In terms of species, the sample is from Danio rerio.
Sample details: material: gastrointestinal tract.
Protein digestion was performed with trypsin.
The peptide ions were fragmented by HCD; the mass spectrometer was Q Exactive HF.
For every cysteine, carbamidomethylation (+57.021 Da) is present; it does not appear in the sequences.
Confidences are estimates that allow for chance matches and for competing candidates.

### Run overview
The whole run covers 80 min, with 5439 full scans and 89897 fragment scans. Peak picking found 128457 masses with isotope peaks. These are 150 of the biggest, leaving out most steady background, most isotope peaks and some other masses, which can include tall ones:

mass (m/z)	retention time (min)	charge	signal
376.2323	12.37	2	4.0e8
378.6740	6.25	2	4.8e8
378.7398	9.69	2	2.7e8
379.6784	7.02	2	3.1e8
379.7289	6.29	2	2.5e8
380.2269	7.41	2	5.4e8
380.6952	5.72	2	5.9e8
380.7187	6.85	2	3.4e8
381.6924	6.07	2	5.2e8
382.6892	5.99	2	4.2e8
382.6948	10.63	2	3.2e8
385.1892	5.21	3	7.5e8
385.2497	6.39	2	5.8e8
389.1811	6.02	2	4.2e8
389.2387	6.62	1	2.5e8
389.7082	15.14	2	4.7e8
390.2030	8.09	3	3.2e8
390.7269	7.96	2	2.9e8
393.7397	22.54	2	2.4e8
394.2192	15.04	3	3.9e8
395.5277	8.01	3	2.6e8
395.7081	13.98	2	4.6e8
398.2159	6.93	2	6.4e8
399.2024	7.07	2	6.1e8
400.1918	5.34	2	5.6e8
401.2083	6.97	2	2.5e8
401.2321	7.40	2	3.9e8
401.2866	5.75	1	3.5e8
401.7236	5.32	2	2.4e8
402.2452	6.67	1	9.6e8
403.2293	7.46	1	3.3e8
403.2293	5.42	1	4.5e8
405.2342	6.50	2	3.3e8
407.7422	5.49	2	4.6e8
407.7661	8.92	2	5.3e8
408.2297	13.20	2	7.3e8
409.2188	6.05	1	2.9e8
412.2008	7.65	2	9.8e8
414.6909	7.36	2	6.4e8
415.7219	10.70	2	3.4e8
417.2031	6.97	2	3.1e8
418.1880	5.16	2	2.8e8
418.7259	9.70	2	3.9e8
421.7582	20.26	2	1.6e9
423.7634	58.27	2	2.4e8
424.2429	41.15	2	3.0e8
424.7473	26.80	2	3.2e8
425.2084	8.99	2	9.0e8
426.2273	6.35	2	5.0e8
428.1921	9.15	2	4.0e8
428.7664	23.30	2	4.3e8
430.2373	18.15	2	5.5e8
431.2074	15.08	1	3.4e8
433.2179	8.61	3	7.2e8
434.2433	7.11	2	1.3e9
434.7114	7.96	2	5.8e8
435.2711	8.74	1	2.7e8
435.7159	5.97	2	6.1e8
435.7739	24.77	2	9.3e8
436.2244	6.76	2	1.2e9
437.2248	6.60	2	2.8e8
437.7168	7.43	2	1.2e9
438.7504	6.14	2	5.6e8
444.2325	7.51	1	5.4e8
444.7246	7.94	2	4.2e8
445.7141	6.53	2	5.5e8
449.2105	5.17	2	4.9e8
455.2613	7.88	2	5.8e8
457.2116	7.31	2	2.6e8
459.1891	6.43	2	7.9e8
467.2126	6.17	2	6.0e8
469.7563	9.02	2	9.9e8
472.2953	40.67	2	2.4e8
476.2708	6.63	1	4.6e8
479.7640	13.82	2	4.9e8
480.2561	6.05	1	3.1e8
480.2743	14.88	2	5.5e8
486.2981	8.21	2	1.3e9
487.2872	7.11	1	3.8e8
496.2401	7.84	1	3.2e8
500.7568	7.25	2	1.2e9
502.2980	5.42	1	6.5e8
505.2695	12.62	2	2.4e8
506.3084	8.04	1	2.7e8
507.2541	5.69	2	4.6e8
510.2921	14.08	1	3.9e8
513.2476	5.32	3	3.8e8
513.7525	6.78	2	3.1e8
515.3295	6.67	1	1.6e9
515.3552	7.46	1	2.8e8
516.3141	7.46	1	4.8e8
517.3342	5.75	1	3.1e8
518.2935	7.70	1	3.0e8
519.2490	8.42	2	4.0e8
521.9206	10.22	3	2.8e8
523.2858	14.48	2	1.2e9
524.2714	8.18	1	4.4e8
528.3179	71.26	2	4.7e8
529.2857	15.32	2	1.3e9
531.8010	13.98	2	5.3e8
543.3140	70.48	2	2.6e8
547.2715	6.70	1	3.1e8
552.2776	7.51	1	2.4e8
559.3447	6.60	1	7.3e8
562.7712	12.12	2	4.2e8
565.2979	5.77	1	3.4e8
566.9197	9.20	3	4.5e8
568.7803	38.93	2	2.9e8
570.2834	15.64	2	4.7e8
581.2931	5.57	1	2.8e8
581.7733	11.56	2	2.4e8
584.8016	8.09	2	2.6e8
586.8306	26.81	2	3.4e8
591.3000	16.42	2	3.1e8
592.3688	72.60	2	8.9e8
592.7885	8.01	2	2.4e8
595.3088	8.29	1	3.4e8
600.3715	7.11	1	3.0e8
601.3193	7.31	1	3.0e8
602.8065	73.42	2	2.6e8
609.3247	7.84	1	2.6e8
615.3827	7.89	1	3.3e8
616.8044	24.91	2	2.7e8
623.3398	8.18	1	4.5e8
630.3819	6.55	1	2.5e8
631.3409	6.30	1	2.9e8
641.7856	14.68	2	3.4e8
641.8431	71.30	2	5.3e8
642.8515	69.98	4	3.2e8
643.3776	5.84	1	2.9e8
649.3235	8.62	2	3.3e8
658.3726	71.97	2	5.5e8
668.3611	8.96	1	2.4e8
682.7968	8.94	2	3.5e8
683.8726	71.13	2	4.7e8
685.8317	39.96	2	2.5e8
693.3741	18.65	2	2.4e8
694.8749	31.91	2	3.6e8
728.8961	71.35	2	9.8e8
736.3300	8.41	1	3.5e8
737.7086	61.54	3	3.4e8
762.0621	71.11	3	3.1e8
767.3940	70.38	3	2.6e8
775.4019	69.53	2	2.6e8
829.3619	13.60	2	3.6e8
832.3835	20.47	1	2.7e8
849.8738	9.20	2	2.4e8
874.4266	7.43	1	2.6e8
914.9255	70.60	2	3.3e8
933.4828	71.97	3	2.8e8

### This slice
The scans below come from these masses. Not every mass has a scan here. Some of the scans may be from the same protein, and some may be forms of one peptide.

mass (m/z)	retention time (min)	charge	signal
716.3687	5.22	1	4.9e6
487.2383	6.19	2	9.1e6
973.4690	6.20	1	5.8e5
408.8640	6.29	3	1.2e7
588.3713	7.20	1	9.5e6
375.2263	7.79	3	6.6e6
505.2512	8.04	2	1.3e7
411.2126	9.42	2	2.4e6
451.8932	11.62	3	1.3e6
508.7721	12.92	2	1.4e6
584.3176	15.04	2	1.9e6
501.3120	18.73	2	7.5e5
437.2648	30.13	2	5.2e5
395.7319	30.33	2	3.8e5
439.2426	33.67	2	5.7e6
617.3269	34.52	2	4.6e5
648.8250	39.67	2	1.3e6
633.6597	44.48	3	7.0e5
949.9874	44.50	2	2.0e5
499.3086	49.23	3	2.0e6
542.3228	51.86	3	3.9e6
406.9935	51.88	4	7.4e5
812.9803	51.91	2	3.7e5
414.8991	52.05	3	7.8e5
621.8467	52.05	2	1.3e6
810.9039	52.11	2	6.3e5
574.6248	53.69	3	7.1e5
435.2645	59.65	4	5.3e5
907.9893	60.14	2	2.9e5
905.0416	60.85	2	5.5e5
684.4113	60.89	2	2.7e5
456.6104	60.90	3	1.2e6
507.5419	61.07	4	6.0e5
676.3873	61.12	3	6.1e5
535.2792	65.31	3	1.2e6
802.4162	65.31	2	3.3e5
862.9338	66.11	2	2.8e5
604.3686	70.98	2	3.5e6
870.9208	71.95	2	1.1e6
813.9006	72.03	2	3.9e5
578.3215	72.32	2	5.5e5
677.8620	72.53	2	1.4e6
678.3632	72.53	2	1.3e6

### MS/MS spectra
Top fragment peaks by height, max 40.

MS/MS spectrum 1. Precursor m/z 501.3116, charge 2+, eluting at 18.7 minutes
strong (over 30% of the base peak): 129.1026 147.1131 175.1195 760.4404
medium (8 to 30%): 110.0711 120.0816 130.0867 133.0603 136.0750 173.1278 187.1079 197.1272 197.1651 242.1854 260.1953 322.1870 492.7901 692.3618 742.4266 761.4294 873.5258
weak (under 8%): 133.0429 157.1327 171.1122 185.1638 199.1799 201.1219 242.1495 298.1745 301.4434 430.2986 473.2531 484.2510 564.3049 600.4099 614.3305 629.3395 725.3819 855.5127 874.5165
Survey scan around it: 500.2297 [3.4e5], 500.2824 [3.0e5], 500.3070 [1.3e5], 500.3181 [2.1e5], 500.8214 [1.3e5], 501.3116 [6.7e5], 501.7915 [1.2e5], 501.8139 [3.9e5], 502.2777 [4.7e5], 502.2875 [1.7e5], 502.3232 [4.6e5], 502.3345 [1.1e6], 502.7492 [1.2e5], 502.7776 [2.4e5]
Putative peptide: KICAVGIIK
Reliability: firm
Identified fragments: 147.1131 (y1), 260.1953 (y2), 430.2986 (y4), 600.4099 (y6), 760.4404 (y7), 873.5258 (y8), 242.1854 (b2), 473.2531 (b4), 629.3395 (b6), 742.4266 (b7), 855.5127 (b8), 129.1026 (y1-H2O), 130.0867 (y1-NH3), 492.7901 (prec-NH3++), 133.0429 (immonium C(cam))

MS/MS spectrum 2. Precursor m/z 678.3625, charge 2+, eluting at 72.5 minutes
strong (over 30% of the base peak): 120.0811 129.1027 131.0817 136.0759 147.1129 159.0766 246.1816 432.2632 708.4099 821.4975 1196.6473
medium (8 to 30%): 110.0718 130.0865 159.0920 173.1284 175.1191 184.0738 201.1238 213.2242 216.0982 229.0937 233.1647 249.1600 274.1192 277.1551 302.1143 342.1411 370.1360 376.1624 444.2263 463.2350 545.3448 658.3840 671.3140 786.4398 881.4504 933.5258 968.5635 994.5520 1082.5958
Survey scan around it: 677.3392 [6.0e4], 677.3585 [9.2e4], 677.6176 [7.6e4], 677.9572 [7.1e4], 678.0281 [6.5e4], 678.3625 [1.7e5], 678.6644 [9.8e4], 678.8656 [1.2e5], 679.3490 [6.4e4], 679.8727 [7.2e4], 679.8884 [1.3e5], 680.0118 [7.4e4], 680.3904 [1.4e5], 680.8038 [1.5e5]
Putative peptide: SAGGNFIYLWVK isolated at M+1
Reliability: firm
Identified fragments: 147.1129 (y1), 246.1816 (y2), 432.2632 (y3), 545.3448 (y4), 708.4099 (y5), 821.4975 (y6), 968.5635 (y7), 1082.5958 (y8), 1196.6473 (y10), 159.0766 (b2), 216.0982 (b3), 129.1027 (y1-H2O), 130.0865 (y1-NH3), 370.1360 (b5-NH3), 131.0817 (a2), 229.0937 (GGN internal), 249.1600 (IY-CO internal), 277.1551 (IY internal), 376.1624 (GGNF internal), 463.2350 (YLW internal), 120.0811 (immonium F), 136.0759 (immonium Y), 159.0920 (immonium W)

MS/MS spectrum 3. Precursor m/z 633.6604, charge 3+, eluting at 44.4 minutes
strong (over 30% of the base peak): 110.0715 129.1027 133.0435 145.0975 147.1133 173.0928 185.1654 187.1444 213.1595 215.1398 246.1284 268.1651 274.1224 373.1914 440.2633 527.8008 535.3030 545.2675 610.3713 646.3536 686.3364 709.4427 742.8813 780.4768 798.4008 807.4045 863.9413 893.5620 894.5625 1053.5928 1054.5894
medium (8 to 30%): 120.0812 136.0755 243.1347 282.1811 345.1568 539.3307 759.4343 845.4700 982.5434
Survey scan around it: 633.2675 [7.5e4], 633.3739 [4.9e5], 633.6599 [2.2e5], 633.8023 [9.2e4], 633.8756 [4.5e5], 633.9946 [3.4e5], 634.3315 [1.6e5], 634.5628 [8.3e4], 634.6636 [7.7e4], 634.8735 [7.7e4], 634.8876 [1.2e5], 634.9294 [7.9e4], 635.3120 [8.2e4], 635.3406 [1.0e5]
Putative peptide: ATIELCQTHATDINALK
Reliability: good
Identified fragments: 147.1133 (y1), 845.4700 (y8), 982.5434 (y9), 686.3364 (y12++), 742.8813 (y13++), 807.4045 (y14++), 863.9413 (y15++), 173.0928 (b2), 129.1027 (y1-H2O), 798.4008 (y14-H2O++), 268.1651 (b3-H2O), 145.0975 (a2), 110.0715 (immonium H), 133.0435 (immonium C(cam))
Another precursor seems to contribute: VLCLAVAVGHVK [z=2] - 213.1595 (b2), 373.1914 (b3), 440.2633 (y4), 539.3307 (y5), 610.3713 (y6), 780.4768 (y8), 893.5620 (y9), 1053.5928 (y10)

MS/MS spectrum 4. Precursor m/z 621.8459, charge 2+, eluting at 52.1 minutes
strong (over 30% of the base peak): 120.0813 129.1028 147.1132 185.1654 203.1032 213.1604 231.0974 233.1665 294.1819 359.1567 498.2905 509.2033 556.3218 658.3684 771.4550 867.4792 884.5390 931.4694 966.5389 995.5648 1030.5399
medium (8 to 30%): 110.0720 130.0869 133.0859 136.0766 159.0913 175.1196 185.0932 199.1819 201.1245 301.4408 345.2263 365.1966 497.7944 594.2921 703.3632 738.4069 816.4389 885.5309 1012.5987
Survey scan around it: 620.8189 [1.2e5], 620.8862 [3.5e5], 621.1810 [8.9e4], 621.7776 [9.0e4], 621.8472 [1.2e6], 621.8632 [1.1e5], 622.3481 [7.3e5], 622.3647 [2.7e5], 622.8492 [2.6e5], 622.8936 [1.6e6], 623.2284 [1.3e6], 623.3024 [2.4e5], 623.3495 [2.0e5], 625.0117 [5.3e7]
Putative peptide: TEQLLNHLFK
Reliability: firm
Identified fragments: 147.1132 (y1), 294.1819 (y2), 658.3684 (y5), 771.4550 (y6), 884.5390 (y7), 1012.5987 (y8), 231.0974 (b2), 359.1567 (b3), 129.1028 (y1-H2O), 130.0869 (y1-NH3), 995.5648 (y8-NH3), 498.2905 (y8-NH3++), 203.1032 (a2), 365.1966 (LNH internal), 110.0720 (immonium H), 120.0813 (immonium F)

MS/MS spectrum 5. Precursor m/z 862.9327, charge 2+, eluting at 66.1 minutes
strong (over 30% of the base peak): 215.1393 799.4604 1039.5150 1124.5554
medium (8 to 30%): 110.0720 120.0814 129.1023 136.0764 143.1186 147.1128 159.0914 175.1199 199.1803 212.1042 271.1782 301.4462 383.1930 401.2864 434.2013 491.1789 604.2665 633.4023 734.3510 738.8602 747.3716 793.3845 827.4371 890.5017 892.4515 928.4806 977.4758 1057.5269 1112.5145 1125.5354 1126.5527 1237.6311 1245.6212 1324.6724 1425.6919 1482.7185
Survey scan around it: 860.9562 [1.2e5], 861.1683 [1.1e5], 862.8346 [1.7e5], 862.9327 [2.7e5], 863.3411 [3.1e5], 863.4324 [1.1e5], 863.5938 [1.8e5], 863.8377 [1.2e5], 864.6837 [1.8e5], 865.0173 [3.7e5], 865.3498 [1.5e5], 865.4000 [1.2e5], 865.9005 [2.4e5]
Putative peptide: EIGTSLFDEEGSTIVK
Reliability: good
Identified fragments: 147.1128 (y1), 977.4758 (y9), 1124.5554 (y10), 1237.6311 (y11), 1324.6724 (y12), 1425.6919 (y13), 1482.7185 (y14), 129.1023 (y1-H2O), 383.1930 (b4-H2O), 215.1393 (a2), 120.0814 (immonium F)

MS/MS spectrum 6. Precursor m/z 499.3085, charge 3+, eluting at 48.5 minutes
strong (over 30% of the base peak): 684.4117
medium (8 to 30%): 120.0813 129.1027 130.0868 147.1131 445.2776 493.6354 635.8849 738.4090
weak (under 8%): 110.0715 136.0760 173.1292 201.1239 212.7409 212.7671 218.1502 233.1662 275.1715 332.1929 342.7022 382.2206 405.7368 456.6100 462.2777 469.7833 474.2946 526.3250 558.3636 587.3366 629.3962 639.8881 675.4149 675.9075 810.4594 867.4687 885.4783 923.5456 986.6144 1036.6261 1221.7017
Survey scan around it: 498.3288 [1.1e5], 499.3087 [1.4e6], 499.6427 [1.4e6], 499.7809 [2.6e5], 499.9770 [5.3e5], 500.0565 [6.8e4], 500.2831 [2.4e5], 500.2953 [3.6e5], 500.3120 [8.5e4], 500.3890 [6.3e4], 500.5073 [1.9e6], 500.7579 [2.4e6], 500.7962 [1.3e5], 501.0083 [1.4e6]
Putative peptide: KPQRPFLAILGGAK
Reliability: firm
Identified fragments: 147.1131 (y1), 218.1502 (y2), 275.1715 (y3), 332.1929 (y4), 445.2776 (y5), 558.3636 (y6), 629.3962 (y7), 635.8849 (y12++), 684.4117 (y13++), 456.6100 (y13+++), 469.7833 (b8++), 526.3250 (b9++), 639.8881 (b12++), 129.1027 (y1-H2O), 130.0868 (y1-NH3), 201.1239 (y2-NH3), 493.6354 (prec-NH3+++), 382.2206 (PQR internal), 120.0813 (immonium F)

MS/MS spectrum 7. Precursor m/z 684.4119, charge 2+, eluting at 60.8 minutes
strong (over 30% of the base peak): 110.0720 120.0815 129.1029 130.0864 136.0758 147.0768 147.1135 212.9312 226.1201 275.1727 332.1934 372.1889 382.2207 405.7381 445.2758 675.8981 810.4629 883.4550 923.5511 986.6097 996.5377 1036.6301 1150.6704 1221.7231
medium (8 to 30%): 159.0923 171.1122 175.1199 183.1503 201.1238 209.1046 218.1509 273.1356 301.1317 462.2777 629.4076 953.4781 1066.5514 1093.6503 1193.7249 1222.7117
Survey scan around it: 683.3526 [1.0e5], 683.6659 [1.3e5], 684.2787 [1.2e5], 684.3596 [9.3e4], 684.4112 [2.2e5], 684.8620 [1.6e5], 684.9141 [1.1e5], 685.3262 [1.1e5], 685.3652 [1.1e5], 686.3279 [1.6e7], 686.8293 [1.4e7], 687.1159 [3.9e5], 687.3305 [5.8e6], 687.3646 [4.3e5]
Against scan 6, this peptide measures about 128.09 Da lighter. Recurring here: scan 6's y1, y2, y3, y4, y5 and y7. Shifted by that mass, divided by the ion's charge: scan 6's b8++ to 405.7381 (b7++ here), b9++ to 462.2777 (b8++ here).
Putative peptide: PQRPFLAILGGAK
Reliability: firm
Identified fragments: 147.1135 (y1), 218.1509 (y2), 275.1727 (y3), 332.1934 (y4), 445.2758 (y5), 629.4076 (y7), 986.6097 (y10), 226.1201 (b2), 382.2207 (b3), 810.4629 (b7), 405.7381 (b7++), 923.5511 (b8), 462.2777 (b8++), 1036.6301 (b9), 1093.6503 (b10), 1150.6704 (b11), 1221.7231 (b12), 129.1029 (y1-H2O), 130.0864 (y1-NH3), 201.1238 (y2-NH3), 1193.7249 (a12), 675.8981 (prec-NH3++), 171.1122 (LG internal), 120.0815 (immonium F)

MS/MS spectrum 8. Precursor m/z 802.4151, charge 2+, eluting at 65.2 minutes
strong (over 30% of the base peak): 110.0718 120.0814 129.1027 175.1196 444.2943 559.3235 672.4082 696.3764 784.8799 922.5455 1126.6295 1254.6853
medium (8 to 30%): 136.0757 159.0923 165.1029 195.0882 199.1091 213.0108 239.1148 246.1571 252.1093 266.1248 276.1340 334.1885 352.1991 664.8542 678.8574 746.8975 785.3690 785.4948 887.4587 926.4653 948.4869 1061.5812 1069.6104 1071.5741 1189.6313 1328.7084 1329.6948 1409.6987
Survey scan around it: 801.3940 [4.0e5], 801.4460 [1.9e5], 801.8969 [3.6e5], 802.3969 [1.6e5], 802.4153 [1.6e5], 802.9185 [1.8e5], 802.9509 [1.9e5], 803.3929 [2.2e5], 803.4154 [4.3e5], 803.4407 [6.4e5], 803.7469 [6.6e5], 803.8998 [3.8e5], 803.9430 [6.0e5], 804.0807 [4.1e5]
Putative peptide: FQSGDFHIIN[Deamidated]GVLR
Reliability: firm
Identified fragments: 175.1196 (y1), 444.2943 (y4), 559.3235 (y5), 672.4082 (y6), 785.4948 (y7), 922.5455 (y8), 1069.6104 (y9), 1328.7084 (y12), 664.8542 (y12++), 276.1340 (b2), 110.0718 (immonium H), 120.0814 (immonium F)

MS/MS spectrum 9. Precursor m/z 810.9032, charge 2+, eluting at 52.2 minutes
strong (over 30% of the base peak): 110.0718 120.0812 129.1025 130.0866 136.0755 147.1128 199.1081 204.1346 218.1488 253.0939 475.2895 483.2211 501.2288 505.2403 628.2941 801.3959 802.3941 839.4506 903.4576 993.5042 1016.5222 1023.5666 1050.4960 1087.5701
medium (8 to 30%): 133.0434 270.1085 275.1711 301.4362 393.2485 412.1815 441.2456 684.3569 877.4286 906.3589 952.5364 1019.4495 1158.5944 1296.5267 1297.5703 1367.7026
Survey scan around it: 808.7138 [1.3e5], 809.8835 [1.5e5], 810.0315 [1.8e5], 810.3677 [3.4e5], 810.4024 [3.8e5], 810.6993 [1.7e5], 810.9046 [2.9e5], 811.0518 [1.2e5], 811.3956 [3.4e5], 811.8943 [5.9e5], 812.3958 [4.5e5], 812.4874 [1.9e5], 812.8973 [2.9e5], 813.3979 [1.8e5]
Putative peptide: no confident match

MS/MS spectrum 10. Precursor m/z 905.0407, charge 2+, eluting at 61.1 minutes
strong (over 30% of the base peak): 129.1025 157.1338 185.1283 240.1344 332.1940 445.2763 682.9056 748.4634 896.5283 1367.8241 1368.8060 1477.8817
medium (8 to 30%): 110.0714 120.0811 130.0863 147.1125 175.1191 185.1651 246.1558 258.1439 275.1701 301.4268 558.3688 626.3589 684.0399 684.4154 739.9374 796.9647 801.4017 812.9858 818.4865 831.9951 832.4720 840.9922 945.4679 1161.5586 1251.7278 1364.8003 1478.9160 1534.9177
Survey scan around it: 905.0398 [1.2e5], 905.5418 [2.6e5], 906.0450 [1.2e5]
Relative to scan 6, the neutral mass is about 313.16 Da heavier. Recurring here: scan 6's y1, y3, y4, y5, y6 and y13++. Moved by the same mass, divided by the ion's charge: that scan's b8++ to 626.3589 (b11++ here), b9++ to 682.9056 (b12++ here).
Putative peptide: ALEKPQRPFLAILGGAK
Reliability: firm
Identified fragments: 147.1125 (y1), 275.1701 (y3), 332.1940 (y4), 445.2763 (y5), 558.3688 (y6), 1367.8241 (y13), 684.4154 (y13++), 748.4634 (y14++), 812.9858 (y15++), 185.1283 (b2), 1251.7278 (b11), 626.3589 (b11++), 1364.8003 (b12), 682.9056 (b12++), 1477.8817 (b13), 1534.9177 (b14), 831.9951 (b16++), 129.1025 (y1-H2O), 130.0863 (y1-NH3), 258.1439 (y3-NH3), 739.9374 (y14-NH3++), 157.1338 (a2), 896.5283 (prec-NH3++), 120.0811 (immonium F)

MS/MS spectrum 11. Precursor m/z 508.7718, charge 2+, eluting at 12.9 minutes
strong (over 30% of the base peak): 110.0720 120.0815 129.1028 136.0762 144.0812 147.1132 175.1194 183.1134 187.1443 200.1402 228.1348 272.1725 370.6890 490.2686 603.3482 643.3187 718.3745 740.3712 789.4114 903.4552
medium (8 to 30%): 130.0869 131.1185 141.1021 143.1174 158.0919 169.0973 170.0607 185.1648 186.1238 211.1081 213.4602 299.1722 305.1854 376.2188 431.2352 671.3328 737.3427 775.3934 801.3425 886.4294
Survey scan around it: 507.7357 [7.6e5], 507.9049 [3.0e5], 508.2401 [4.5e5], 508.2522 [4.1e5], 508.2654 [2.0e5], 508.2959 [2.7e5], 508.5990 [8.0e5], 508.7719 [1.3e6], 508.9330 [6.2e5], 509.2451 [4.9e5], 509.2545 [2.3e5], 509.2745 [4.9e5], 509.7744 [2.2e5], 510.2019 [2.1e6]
Putative peptide: LNADLNAGTK
Reliability: firm
Identified fragments: 147.1132 (y1), 305.1854 (y3), 376.2188 (y4), 490.2686 (y5), 603.3482 (y6), 718.3745 (y7), 789.4114 (y8), 903.4552 (y9), 228.1348 (b2), 299.1722 (b3), 129.1028 (y1-H2O), 130.0869 (y1-NH3), 886.4294 (y9-NH3), 211.1081 (b2-NH3), 200.1402 (a2)

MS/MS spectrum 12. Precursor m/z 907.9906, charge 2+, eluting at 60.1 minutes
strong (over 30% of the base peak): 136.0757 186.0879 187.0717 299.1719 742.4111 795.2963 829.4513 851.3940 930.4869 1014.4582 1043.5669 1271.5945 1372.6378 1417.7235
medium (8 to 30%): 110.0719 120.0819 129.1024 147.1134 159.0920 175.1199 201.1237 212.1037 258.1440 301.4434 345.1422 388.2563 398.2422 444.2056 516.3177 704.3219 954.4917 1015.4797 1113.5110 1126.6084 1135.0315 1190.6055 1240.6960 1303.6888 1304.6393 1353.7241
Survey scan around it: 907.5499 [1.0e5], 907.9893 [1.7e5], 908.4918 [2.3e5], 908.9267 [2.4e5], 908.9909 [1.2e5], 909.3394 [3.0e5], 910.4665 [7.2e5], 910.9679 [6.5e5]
Putative peptide: ANIVNLM[Oxidation]LTSPEQIQK
Reliability: firm
Identified fragments: 147.1134 (y1), 388.2563 (y3), 516.3177 (y4), 742.4111 (y6), 829.4513 (y7), 930.4869 (y8), 1043.5669 (y9), 1190.6055 (y10), 1303.6888 (y11), 1417.7235 (y12), 186.0879 (b2), 299.1719 (b3), 398.2422 (b4), 129.1024 (y1-H2O), 258.1440 (y2-NH3), 1126.6084 (y10-CH4SO)
Another precursor seems to contribute: GTGEVTGTVYFNQEGEK [z=2] - 345.1422 (b4), 704.3219 (y6), 851.3940 (y7), 1014.4582 (y8), 1271.5945 (y11), 1372.6378 (y12)

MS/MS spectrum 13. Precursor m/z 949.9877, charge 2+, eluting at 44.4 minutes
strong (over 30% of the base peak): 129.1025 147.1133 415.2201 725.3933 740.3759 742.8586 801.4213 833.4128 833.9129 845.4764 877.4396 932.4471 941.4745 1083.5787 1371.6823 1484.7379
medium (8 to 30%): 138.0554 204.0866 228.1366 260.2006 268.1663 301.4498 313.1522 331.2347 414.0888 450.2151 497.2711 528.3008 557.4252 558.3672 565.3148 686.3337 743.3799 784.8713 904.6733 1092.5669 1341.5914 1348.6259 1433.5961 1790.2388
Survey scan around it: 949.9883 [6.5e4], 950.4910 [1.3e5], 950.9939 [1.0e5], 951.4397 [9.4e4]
Same neutral mass as scan 3, at another charge and at about the same time. The peaks in common include that scan's y1, y8 and y12++.
Putative peptide: ATIELCQTHATDINALK
Reliability: firm
Identified fragments: 147.1133 (y1), 260.2006 (y2), 331.2347 (y3), 558.3672 (y5), 845.4764 (y8), 1083.5787 (y10), 1371.6823 (y12), 686.3337 (y12++), 1484.7379 (y13), 415.2201 (b4), 528.3008 (b5), 1341.5914 (b12), 784.8713 (b14++), 129.1025 (y1-H2O), 268.1663 (b3-H2O), 941.4745 (prec-NH3++)

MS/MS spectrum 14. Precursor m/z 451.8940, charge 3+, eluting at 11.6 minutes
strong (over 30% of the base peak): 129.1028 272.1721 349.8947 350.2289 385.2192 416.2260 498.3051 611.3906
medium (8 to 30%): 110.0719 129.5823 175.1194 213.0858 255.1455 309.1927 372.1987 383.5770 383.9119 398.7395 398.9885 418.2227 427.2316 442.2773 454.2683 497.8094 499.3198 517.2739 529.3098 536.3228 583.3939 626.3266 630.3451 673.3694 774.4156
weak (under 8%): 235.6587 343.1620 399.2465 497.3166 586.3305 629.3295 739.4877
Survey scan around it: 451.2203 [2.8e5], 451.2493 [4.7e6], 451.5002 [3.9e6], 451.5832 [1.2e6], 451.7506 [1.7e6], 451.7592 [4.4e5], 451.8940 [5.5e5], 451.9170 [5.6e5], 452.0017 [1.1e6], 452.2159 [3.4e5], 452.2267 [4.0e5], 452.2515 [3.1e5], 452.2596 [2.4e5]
Putative peptide: HNSPSSAHFLTR
Reliability: good
Identified fragments: 175.1194 (y1), 536.3228 (y4), 673.3694 (y5), 416.2260 (y7++), 129.5823 (y2-H2O++), 110.0719 (immonium H)

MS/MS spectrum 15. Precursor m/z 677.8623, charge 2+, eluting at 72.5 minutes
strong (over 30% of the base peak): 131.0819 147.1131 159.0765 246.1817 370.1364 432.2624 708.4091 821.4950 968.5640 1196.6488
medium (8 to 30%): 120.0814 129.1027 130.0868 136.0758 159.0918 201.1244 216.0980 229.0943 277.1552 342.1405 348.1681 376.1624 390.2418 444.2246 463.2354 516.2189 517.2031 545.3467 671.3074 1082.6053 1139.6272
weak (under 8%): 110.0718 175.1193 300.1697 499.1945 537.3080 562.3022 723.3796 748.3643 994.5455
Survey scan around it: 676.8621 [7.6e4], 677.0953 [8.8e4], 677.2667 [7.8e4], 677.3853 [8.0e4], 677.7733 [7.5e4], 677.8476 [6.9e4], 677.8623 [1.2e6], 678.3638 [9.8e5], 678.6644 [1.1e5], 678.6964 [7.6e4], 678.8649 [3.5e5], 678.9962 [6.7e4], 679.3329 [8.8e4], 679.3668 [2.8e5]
Putative peptide: SAGGNFIYLWVK
Reliability: firm
Identified fragments: 147.1131 (y1), 246.1817 (y2), 432.2624 (y3), 545.3467 (y4), 708.4091 (y5), 821.4950 (y6), 968.5640 (y7), 1082.6053 (y8), 1139.6272 (y9), 1196.6488 (y10), 159.0765 (b2), 216.0980 (b3), 129.1027 (y1-H2O), 130.0868 (y1-NH3), 370.1364 (b5-NH3), 516.2189 (b6-H2O), 517.2031 (b6-NH3), 131.0819 (a2), 229.0943 (GGN internal), 277.1552 (IY internal), 300.1697 (LW internal), 376.1624 (GGNF internal), 390.2418 (IYL internal), 463.2354 (YLW internal), 537.3080 (FIYL internal), 562.3022 (YLWV internal), 120.0814 (immonium F), 136.0758 (immonium Y), 159.0918 (immonium W)

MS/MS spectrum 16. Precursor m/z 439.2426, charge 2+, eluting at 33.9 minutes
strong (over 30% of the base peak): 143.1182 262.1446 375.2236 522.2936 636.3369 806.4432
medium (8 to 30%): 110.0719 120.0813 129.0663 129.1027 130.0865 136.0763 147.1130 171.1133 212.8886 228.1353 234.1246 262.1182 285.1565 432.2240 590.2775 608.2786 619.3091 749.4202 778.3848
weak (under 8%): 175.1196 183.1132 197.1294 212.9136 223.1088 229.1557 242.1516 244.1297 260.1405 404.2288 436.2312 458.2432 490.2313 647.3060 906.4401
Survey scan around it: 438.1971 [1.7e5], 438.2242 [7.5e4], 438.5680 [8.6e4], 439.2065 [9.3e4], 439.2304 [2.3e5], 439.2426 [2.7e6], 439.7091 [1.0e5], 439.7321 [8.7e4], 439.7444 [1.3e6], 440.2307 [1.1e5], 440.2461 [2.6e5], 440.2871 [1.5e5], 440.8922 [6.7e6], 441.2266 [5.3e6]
Putative peptide: AGINFIDK
Reliability: firm
Identified fragments: 147.1130 (y1), 375.2236 (y3), 522.2936 (y4), 636.3369 (y5), 749.4202 (y6), 806.4432 (y7), 129.0663 (b2), 242.1516 (b3), 129.1027 (y1-H2O), 130.0865 (y1-NH3), 244.1297 (y2-H2O), 619.3091 (y5-NH3), 143.1182 (GI-CO internal), 171.1133 (GI internal), 228.1353 (IN internal), 234.1246 (NF-CO internal), 262.1182 (NF internal), 285.1565 (GIN internal), 432.2240 (GINF internal), 490.2313 (NFID internal), 120.0813 (immonium F)

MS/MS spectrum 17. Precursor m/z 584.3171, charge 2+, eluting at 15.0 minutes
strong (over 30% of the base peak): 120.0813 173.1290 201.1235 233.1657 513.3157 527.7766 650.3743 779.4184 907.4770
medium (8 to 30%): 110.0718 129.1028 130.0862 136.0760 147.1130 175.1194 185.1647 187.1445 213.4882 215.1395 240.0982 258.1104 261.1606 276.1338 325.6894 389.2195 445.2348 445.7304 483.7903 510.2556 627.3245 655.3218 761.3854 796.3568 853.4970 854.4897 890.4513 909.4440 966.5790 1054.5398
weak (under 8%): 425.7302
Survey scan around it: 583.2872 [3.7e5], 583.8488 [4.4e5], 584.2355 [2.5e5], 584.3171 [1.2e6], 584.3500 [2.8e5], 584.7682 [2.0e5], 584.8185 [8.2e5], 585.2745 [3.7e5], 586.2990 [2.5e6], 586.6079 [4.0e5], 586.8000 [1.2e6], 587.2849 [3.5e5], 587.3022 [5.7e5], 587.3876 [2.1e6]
Putative peptide: IFQEHPLQR
Reliability: firm
Identified fragments: 175.1194 (y1), 513.3157 (y4), 650.3743 (y5), 325.6894 (y5++), 779.4184 (y6), 907.4770 (y7), 1054.5398 (y8), 527.7766 (y8++), 261.1606 (b2), 389.2195 (b3), 655.3218 (b5), 890.4513 (y7-NH3), 445.2348 (y7-H2O++), 445.7304 (y7-NH3++), 233.1657 (a2), 627.3245 (a5), 240.0982 (QE-H2O internal), 258.1104 (QE internal), 276.1338 (FQ internal), 110.0718 (immonium H), 120.0813 (immonium F)

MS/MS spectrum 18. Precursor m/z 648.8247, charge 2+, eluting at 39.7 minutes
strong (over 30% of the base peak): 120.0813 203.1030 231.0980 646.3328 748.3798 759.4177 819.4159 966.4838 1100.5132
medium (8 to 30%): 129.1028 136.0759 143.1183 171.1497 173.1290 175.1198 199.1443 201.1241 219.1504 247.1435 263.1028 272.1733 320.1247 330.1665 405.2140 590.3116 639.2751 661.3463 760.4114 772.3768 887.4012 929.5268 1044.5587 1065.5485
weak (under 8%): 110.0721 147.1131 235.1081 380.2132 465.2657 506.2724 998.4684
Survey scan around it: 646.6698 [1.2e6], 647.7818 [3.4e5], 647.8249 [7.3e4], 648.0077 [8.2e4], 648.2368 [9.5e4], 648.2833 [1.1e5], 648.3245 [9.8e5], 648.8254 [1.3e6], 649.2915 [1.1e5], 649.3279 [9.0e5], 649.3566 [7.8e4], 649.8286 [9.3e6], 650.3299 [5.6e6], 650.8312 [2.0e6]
Putative peptide: TEVFASACAIAR isolated at M+1
Reliability: firm
Identified fragments: 175.1198 (y1), 590.3116 (y5), 661.3463 (y6), 748.3798 (y7), 819.4159 (y8), 966.4838 (y9), 1065.5485 (y10), 231.0980 (b2), 330.1665 (b3), 203.1030 (a2), 219.1504 (VF-CO internal), 247.1435 (VF internal), 405.2140 (VFAS internal), 120.0813 (immonium F)

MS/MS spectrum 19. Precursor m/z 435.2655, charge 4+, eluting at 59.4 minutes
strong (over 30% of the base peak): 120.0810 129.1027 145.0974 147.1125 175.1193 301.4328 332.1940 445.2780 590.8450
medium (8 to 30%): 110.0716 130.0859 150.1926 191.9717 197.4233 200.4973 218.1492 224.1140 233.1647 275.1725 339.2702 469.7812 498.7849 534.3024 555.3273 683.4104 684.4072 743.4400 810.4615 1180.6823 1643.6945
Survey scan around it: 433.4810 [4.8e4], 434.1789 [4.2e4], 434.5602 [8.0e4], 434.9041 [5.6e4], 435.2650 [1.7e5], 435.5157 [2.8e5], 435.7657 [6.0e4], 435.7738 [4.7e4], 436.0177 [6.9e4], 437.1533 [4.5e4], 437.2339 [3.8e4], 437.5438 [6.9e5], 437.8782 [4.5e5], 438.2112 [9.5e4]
Against scan 10, this peptide measures about 71.03 Da lighter. Shared peaks include that scan's y1, y3, y4, y5 and y13++. Moved by the same mass, divided by the ion's charge: scan 10's b11 to 1180.6823 (b10 here), b11++ to 590.8450 (b10++ here).
Putative peptide: LEKPQRPFLAILGGAK
Reliability: firm
Identified fragments: 147.1125 (y1), 218.1492 (y2), 275.1725 (y3), 332.1940 (y4), 445.2780 (y5), 684.4072 (y13++), 498.7849 (b8++), 555.3273 (b9++), 1180.6823 (b10), 590.8450 (b10++), 129.1027 (y1-H2O), 130.0859 (y1-NH3), 120.0810 (immonium F)

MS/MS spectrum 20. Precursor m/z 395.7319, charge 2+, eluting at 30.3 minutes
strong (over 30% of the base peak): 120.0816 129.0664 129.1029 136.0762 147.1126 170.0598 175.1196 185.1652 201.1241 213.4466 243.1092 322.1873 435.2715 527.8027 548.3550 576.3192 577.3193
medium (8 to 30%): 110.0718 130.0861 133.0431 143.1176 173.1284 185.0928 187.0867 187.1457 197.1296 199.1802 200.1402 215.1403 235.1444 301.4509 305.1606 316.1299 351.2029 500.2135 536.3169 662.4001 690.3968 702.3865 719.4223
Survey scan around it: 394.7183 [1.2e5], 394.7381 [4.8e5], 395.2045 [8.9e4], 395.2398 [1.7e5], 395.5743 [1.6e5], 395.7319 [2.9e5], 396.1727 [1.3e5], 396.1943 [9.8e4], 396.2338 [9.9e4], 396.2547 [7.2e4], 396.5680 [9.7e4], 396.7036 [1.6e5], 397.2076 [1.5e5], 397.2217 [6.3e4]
Putative peptide: AGNLIFR
Reliability: good
Runners-up: AGNIIFR (speculative)
The sequence fits with Ile and with Leu.
Identified fragments, assuming the first: 175.1196 (y1), 322.1873 (y2), 435.2715 (y3), 548.3550 (y4), 662.4001 (y5), 719.4223 (y6), 129.0664 (b2), 243.1092 (b3), 305.1606 (y2-NH3), 702.3865 (y6-NH3), 120.0816 (immonium F)

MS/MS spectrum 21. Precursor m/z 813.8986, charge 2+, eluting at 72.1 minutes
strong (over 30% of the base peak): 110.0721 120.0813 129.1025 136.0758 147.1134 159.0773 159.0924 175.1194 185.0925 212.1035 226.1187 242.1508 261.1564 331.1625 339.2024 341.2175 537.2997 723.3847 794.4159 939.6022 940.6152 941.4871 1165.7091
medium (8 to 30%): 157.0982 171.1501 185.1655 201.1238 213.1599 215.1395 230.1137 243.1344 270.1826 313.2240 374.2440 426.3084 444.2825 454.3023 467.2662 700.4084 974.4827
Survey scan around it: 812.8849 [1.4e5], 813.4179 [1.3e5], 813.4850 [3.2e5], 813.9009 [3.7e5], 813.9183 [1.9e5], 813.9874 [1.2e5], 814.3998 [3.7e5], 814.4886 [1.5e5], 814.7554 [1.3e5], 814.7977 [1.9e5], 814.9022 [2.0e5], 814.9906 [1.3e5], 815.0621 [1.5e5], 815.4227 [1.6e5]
Putative peptide: TGAGGNDIFAWYLNK
Reliability: firm
Identified fragments: 147.1134 (y1), 261.1564 (y2), 374.2440 (y3), 537.2997 (y4), 723.3847 (y5), 794.4159 (y6), 941.4871 (y7), 159.0773 (b2), 230.1137 (b3), 129.1025 (y1-H2O), 212.1035 (b3-H2O), 120.0813 (immonium F), 136.0758 (immonium Y), 159.0924 (immonium W)

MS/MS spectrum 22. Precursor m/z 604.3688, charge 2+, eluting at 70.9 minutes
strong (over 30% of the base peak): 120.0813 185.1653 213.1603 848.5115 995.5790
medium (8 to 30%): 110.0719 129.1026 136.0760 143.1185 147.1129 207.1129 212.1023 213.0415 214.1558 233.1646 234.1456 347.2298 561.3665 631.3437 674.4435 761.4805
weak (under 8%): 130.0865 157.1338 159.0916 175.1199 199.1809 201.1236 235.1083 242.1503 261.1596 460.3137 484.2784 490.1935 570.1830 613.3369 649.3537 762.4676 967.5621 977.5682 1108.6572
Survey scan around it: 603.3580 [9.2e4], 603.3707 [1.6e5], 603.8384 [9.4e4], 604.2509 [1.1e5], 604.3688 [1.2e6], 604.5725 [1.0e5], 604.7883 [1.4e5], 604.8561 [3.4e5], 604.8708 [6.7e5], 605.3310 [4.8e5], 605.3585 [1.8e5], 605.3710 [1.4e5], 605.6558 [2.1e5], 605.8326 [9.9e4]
Putative peptide: VLFSSLTLISK
Reliability: firm
Identified fragments: 147.1129 (y1), 234.1456 (y2), 347.2298 (y3), 460.3137 (y4), 561.3665 (y5), 674.4435 (y6), 761.4805 (y7), 848.5115 (y8), 995.5790 (y9), 1108.6572 (y10), 213.1603 (b2), 129.1026 (y1-H2O), 130.0865 (y1-NH3), 977.5682 (y9-H2O), 185.1653 (a2), 201.1236 (SL internal), 207.1129 (FS-CO internal), 233.1646 (LF-CO internal), 235.1083 (FS internal), 261.1596 (LF internal), 120.0813 (immonium F)

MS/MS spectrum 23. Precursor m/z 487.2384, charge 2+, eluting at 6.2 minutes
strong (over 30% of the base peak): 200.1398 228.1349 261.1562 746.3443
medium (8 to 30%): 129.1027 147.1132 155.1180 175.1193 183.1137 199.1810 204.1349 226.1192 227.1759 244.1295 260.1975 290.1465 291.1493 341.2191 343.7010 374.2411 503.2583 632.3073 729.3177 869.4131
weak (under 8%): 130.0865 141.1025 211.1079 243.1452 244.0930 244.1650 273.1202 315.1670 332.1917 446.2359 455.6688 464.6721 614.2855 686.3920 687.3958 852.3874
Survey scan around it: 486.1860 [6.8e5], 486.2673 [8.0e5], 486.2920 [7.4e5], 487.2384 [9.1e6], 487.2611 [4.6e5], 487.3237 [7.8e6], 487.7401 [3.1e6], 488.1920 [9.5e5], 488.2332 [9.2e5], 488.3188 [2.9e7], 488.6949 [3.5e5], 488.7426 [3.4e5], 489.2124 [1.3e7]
Putative peptide: NLNEGNQGK
Reliability: firm
Identified fragments: 147.1132 (y1), 204.1349 (y2), 332.1917 (y3), 446.2359 (y4), 503.2583 (y5), 632.3073 (y6), 746.3443 (y7), 228.1349 (b2), 129.1027 (y1-H2O), 130.0865 (y1-NH3), 315.1670 (y3-NH3), 614.2855 (y6-H2O), 729.3177 (y7-NH3), 211.1079 (b2-NH3), 200.1398 (a2), 244.0930 (NE internal)

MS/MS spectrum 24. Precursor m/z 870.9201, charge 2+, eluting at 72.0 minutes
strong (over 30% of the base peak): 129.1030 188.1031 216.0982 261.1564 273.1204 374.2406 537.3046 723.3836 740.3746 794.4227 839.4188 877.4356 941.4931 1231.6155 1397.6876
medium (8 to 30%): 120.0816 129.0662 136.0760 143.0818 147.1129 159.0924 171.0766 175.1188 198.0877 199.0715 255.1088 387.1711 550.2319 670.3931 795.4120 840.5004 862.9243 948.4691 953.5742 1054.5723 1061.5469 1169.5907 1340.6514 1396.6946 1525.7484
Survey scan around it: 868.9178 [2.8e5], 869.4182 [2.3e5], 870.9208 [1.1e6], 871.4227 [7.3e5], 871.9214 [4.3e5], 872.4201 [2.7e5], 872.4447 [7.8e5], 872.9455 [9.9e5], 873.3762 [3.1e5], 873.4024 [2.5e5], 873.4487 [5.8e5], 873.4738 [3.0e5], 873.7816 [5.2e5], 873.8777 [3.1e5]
Relative to scan 21, this peptide measures about 114.04 Da heavier. Recurring here: that scan's y1, y2, y3, y4, y5, y6 and y7. Shifted by that mass: that scan's b2 to 273.1204 (b3 here).
Putative peptide: NTGAGGNDIFAWYLNK
Reliability: firm
Identified fragments: 147.1129 (y1), 261.1564 (y2), 374.2406 (y3), 537.3046 (y4), 723.3836 (y5), 794.4227 (y6), 941.4931 (y7), 1054.5723 (y8), 1169.5907 (y9), 1397.6876 (y12), 1525.7484 (y14), 216.0982 (b2), 273.1204 (b3), 129.1030 (y1-H2O), 198.0877 (b2-H2O), 199.0715 (b2-NH3), 255.1088 (b3-H2O), 188.1031 (a2), 129.0662 (GA internal), 120.0816 (immonium F), 136.0760 (immonium Y), 159.0924 (immonium W)

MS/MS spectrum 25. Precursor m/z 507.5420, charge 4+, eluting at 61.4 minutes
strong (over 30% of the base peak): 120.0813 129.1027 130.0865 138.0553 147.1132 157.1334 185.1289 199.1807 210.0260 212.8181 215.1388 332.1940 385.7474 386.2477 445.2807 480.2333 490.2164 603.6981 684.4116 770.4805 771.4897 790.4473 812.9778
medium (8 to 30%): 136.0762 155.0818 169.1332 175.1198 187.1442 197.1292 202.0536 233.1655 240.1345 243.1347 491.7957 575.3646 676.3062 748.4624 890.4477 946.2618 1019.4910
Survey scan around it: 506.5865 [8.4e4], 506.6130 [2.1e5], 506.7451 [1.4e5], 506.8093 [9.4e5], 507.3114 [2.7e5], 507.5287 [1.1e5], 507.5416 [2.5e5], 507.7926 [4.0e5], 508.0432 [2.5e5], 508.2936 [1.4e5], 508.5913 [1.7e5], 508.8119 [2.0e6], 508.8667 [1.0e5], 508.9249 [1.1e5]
Relative to scan 10, this peptide measures about 218.07 Da heavier. The peaks in common include scan 10's y1, y4, y5, y13++, y14++ and y15++.
Putative peptide: AM[Oxidation]ALEKPQRPFLAILGGAK
Reliability: good
Identified fragments: 147.1132 (y1), 332.1940 (y4), 445.2807 (y5), 684.4116 (y13++), 748.4624 (y14++), 812.9778 (y15++), 603.6981 (y17+++), 129.1027 (y1-H2O), 130.0865 (y1-NH3), 155.0818 (b2-CH4SO), 120.0813 (immonium F)

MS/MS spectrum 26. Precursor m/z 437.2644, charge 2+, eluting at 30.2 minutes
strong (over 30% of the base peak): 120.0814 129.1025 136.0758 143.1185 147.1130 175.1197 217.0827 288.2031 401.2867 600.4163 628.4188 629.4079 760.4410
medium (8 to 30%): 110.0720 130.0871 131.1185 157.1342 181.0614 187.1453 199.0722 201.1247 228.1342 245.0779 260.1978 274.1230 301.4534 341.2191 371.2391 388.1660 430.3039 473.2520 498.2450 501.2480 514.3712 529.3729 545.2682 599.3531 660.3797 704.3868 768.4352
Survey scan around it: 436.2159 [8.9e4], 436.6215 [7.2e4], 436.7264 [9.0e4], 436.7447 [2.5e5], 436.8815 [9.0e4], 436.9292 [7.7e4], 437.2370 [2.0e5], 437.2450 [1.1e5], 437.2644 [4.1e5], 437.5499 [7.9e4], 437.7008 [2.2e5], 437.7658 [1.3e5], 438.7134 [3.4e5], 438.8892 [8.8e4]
Relative to scan 1, the neutral mass is about 128.09 Da lighter. Recurring here: that scan's y1, y2, y4, y6 and y7. Moved by the same mass: that scan's b6 to 501.2480 (b5 here).
Putative peptide: ICAVGIIK
Reliability: firm
Identified fragments: 147.1130 (y1), 260.1978 (y2), 430.3039 (y4), 529.3729 (y5), 600.4163 (y6), 760.4410 (y7), 274.1230 (b2), 501.2480 (b5), 129.1025 (y1-H2O), 130.0871 (y1-NH3), 473.2520 (a5), 228.1342 (AVG internal), 341.2191 (AVGI internal), 388.1660 (CAVG internal)

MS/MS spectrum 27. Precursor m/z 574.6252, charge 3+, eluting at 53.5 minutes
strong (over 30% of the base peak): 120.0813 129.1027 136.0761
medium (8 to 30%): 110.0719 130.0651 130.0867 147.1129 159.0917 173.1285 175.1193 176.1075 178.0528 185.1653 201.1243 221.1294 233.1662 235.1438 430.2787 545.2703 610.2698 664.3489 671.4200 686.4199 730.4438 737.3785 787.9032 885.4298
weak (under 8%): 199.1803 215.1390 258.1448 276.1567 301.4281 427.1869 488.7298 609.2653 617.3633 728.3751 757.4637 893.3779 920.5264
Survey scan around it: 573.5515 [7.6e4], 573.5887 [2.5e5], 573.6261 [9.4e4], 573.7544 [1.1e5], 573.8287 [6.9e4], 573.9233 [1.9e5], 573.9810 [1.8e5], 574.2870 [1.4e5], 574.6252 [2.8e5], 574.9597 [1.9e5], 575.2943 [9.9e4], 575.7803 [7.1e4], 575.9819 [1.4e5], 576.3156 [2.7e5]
Putative peptide: FTEQEEDILNKVEK
Reliability: good
Identified fragments: 147.1129 (y1), 276.1567 (y2), 617.3633 (y5), 730.4438 (y6), 737.3785 (y12++), 787.9032 (y13++), 129.1027 (y1-H2O), 130.0867 (y1-NH3), 258.1448 (y2-H2O), 664.3489 (y11-NH3++), 728.3751 (y12-H2O++), 221.1294 (a2), 120.0813 (immonium F)

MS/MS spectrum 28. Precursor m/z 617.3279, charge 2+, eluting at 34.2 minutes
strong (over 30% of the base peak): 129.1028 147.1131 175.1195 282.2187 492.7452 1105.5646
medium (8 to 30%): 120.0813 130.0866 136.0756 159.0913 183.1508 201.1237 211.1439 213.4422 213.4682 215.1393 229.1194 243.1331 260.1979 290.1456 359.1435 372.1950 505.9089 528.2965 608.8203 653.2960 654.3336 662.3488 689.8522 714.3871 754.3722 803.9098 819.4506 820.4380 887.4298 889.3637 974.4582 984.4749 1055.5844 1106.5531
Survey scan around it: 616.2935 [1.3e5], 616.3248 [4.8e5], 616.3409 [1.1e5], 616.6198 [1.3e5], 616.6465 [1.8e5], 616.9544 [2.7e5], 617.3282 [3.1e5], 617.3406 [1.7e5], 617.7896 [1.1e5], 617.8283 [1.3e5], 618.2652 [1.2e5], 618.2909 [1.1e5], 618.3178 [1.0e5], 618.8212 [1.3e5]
Putative peptide: KSNELWSEIK
Reliability: good
Identified fragments: 147.1131 (y1), 260.1979 (y2), 662.3488 (y5), 1105.5646 (y9), 974.4582 (b8), 129.1028 (y1-H2O), 130.0866 (y1-NH3), 608.8203 (prec-NH3++), 159.0913 (immonium W)

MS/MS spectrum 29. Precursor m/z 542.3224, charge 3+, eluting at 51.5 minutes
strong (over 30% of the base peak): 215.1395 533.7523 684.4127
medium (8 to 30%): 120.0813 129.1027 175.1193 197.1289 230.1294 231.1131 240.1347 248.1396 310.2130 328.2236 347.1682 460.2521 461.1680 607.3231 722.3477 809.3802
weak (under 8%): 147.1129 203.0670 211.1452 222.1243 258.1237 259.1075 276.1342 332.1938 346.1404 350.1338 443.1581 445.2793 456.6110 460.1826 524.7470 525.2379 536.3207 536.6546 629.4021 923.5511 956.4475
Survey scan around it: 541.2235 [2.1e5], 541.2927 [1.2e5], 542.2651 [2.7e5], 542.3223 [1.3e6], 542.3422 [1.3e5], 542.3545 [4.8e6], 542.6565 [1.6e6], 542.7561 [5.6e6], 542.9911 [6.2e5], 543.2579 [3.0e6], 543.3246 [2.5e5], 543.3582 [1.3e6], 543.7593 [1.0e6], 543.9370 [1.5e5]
Compared with scan 19, this peptide measures about 113.09 Da lighter. Shared peaks include scan 19's y1, y4, y5 and y13++.
Putative peptide: EKPQRPFLAILGGAK
Reliability: good
Identified fragments: 147.1129 (y1), 332.1938 (y4), 445.2793 (y5), 629.4021 (y7), 684.4127 (y13++), 456.6110 (y13+++), 129.1027 (y1-H2O), 240.1347 (b2-H2O), 536.3207 (prec-H2O+++), 536.6546 (prec-NH3+++), 120.0813 (immonium F)

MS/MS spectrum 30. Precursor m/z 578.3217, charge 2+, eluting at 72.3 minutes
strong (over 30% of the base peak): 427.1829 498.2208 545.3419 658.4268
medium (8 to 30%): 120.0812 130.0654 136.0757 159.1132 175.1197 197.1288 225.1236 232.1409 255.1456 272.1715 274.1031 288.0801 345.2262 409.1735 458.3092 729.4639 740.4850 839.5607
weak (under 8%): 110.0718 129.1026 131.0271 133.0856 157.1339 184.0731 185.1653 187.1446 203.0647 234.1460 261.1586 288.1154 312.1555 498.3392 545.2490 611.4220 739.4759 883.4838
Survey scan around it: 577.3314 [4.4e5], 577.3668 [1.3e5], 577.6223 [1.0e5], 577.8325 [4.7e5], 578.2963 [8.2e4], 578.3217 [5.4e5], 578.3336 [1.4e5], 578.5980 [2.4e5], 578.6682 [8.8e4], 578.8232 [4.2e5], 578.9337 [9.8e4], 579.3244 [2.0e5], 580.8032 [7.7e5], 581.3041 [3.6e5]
Putative peptide: [Gln->pyro-Glu]-QLSDAISIIGR
Reliability: firm
Identified fragments: 175.1197 (y1), 232.1409 (y2), 345.2262 (y3), 458.3092 (y4), 545.3419 (y5), 658.4268 (y6), 729.4639 (y7), 225.1236 (b2), 312.1555 (b3), 427.1829 (b4), 498.2208 (b5), 409.1735 (b4-H2O), 197.1288 (a2), 203.0647 (SD internal), 274.1031 (SDA internal)

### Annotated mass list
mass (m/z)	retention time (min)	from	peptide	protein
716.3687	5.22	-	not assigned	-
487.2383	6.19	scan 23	NLNEGNQGK	si:dkey-30j10.5
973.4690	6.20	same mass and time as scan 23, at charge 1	NLNEGNQGK	si:dkey-30j10.5
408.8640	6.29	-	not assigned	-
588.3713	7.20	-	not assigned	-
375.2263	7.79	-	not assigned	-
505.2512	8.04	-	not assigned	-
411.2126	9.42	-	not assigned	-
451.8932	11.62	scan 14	HNSPSSAHFLTR	npepl1
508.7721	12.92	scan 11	LNADLNAGTK	si:dkey-30j10.5
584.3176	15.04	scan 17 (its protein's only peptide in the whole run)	IFQEHPLQR	slc4a2b (rests on one peptide)
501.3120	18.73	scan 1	KICAVGIIK	cse1l
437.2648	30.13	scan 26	ICAVGIIK	cse1l
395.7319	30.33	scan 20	AGNLIFR	oxct1b
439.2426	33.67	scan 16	AGINFIDK	si:dkey-30j10.5
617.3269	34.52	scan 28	KSNELWSEIK	cse1l
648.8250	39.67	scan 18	TEVFASACAIAR isolated at M+1	npepl1
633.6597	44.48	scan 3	ATIELCQTHATDINALK	cse1l
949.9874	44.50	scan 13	ATIELCQTHATDINALK	cse1l
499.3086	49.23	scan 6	KPQRPFLAILGGAK	pgk1
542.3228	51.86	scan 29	EKPQRPFLAILGGAK	pgk1
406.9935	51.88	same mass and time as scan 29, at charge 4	EKPQRPFLAILGGAK	pgk1
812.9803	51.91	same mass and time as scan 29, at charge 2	EKPQRPFLAILGGAK	pgk1
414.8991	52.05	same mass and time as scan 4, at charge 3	TEQLLNHLFK	cse1l
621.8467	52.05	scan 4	TEQLLNHLFK	cse1l
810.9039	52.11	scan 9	not assigned	-
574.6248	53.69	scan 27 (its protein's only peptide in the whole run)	FTEQEEDILNKVEK	Uncharacterized protein LOC553486 (Q0V951) (rests on one peptide)
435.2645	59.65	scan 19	LEKPQRPFLAILGGAK	pgk1
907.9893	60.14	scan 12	ANIVNLM[Oxidation]LTSPEQIQK	cse1l
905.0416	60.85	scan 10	ALEKPQRPFLAILGGAK	pgk1
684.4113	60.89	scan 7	PQRPFLAILGGAK	pgk1
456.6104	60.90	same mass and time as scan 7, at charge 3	PQRPFLAILGGAK	pgk1
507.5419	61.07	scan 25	AM[Oxidation]ALEKPQRPFLAILGGAK	pgk1
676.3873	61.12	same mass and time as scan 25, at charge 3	AM[Oxidation]ALEKPQRPFLAILGGAK	pgk1
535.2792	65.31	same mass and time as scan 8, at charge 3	FQSGDFHIIN[Deamidated]GVLR	cse1l
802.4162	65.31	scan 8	FQSGDFHIIN[Deamidated]GVLR	cse1l
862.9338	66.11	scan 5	EIGTSLFDEEGSTIVK	pgk1
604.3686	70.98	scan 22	VLFSSLTLISK	cse1l
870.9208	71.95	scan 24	NTGAGGNDIFAWYLNK	si:dkey-30j10.5
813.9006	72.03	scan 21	TGAGGNDIFAWYLNK	si:dkey-30j10.5
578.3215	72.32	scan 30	[Gln->pyro-Glu]-QLSDAISIIGR	cse1l
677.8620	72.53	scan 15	SAGGNFIYLWVK	si:dkey-30j10.5
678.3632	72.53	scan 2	SAGGNFIYLWVK isolated at M+1	si:dkey-30j10.5

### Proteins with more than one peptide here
- Scans 1, 3, 4, 8, 12, 13, 22, 26, 28 and 30: 9 peptides of Exportin-2 (cse1l, Q7SZC2). These scans cover residues 94-120, 138-151, 165-174, 190-217, 550-559 and 840-848 of its 971 residues.
- Scans 2, 11, 15, 16, 21, 23 and 24: 6 peptides of Si:dkey-30j10.5 (si:dkey-30j10.5, E9QED5). These scans cover residues 30-39, 137-148, 233-248 and 272-288 of its 295 residues.
- Scans 5, 6, 7, 10, 19, 25 and 29: 7 peptides of Phosphoglycerate kinase (pgk1, Q7ZV29). These scans cover residues 198-216 and 252-267 of its 417 residues.
- Scans 14 and 18: 2 peptides of Aminopeptidase-like 1 (npepl1, Q561T4). These scans cover residues 86-97 and 118-129 of its 525 residues.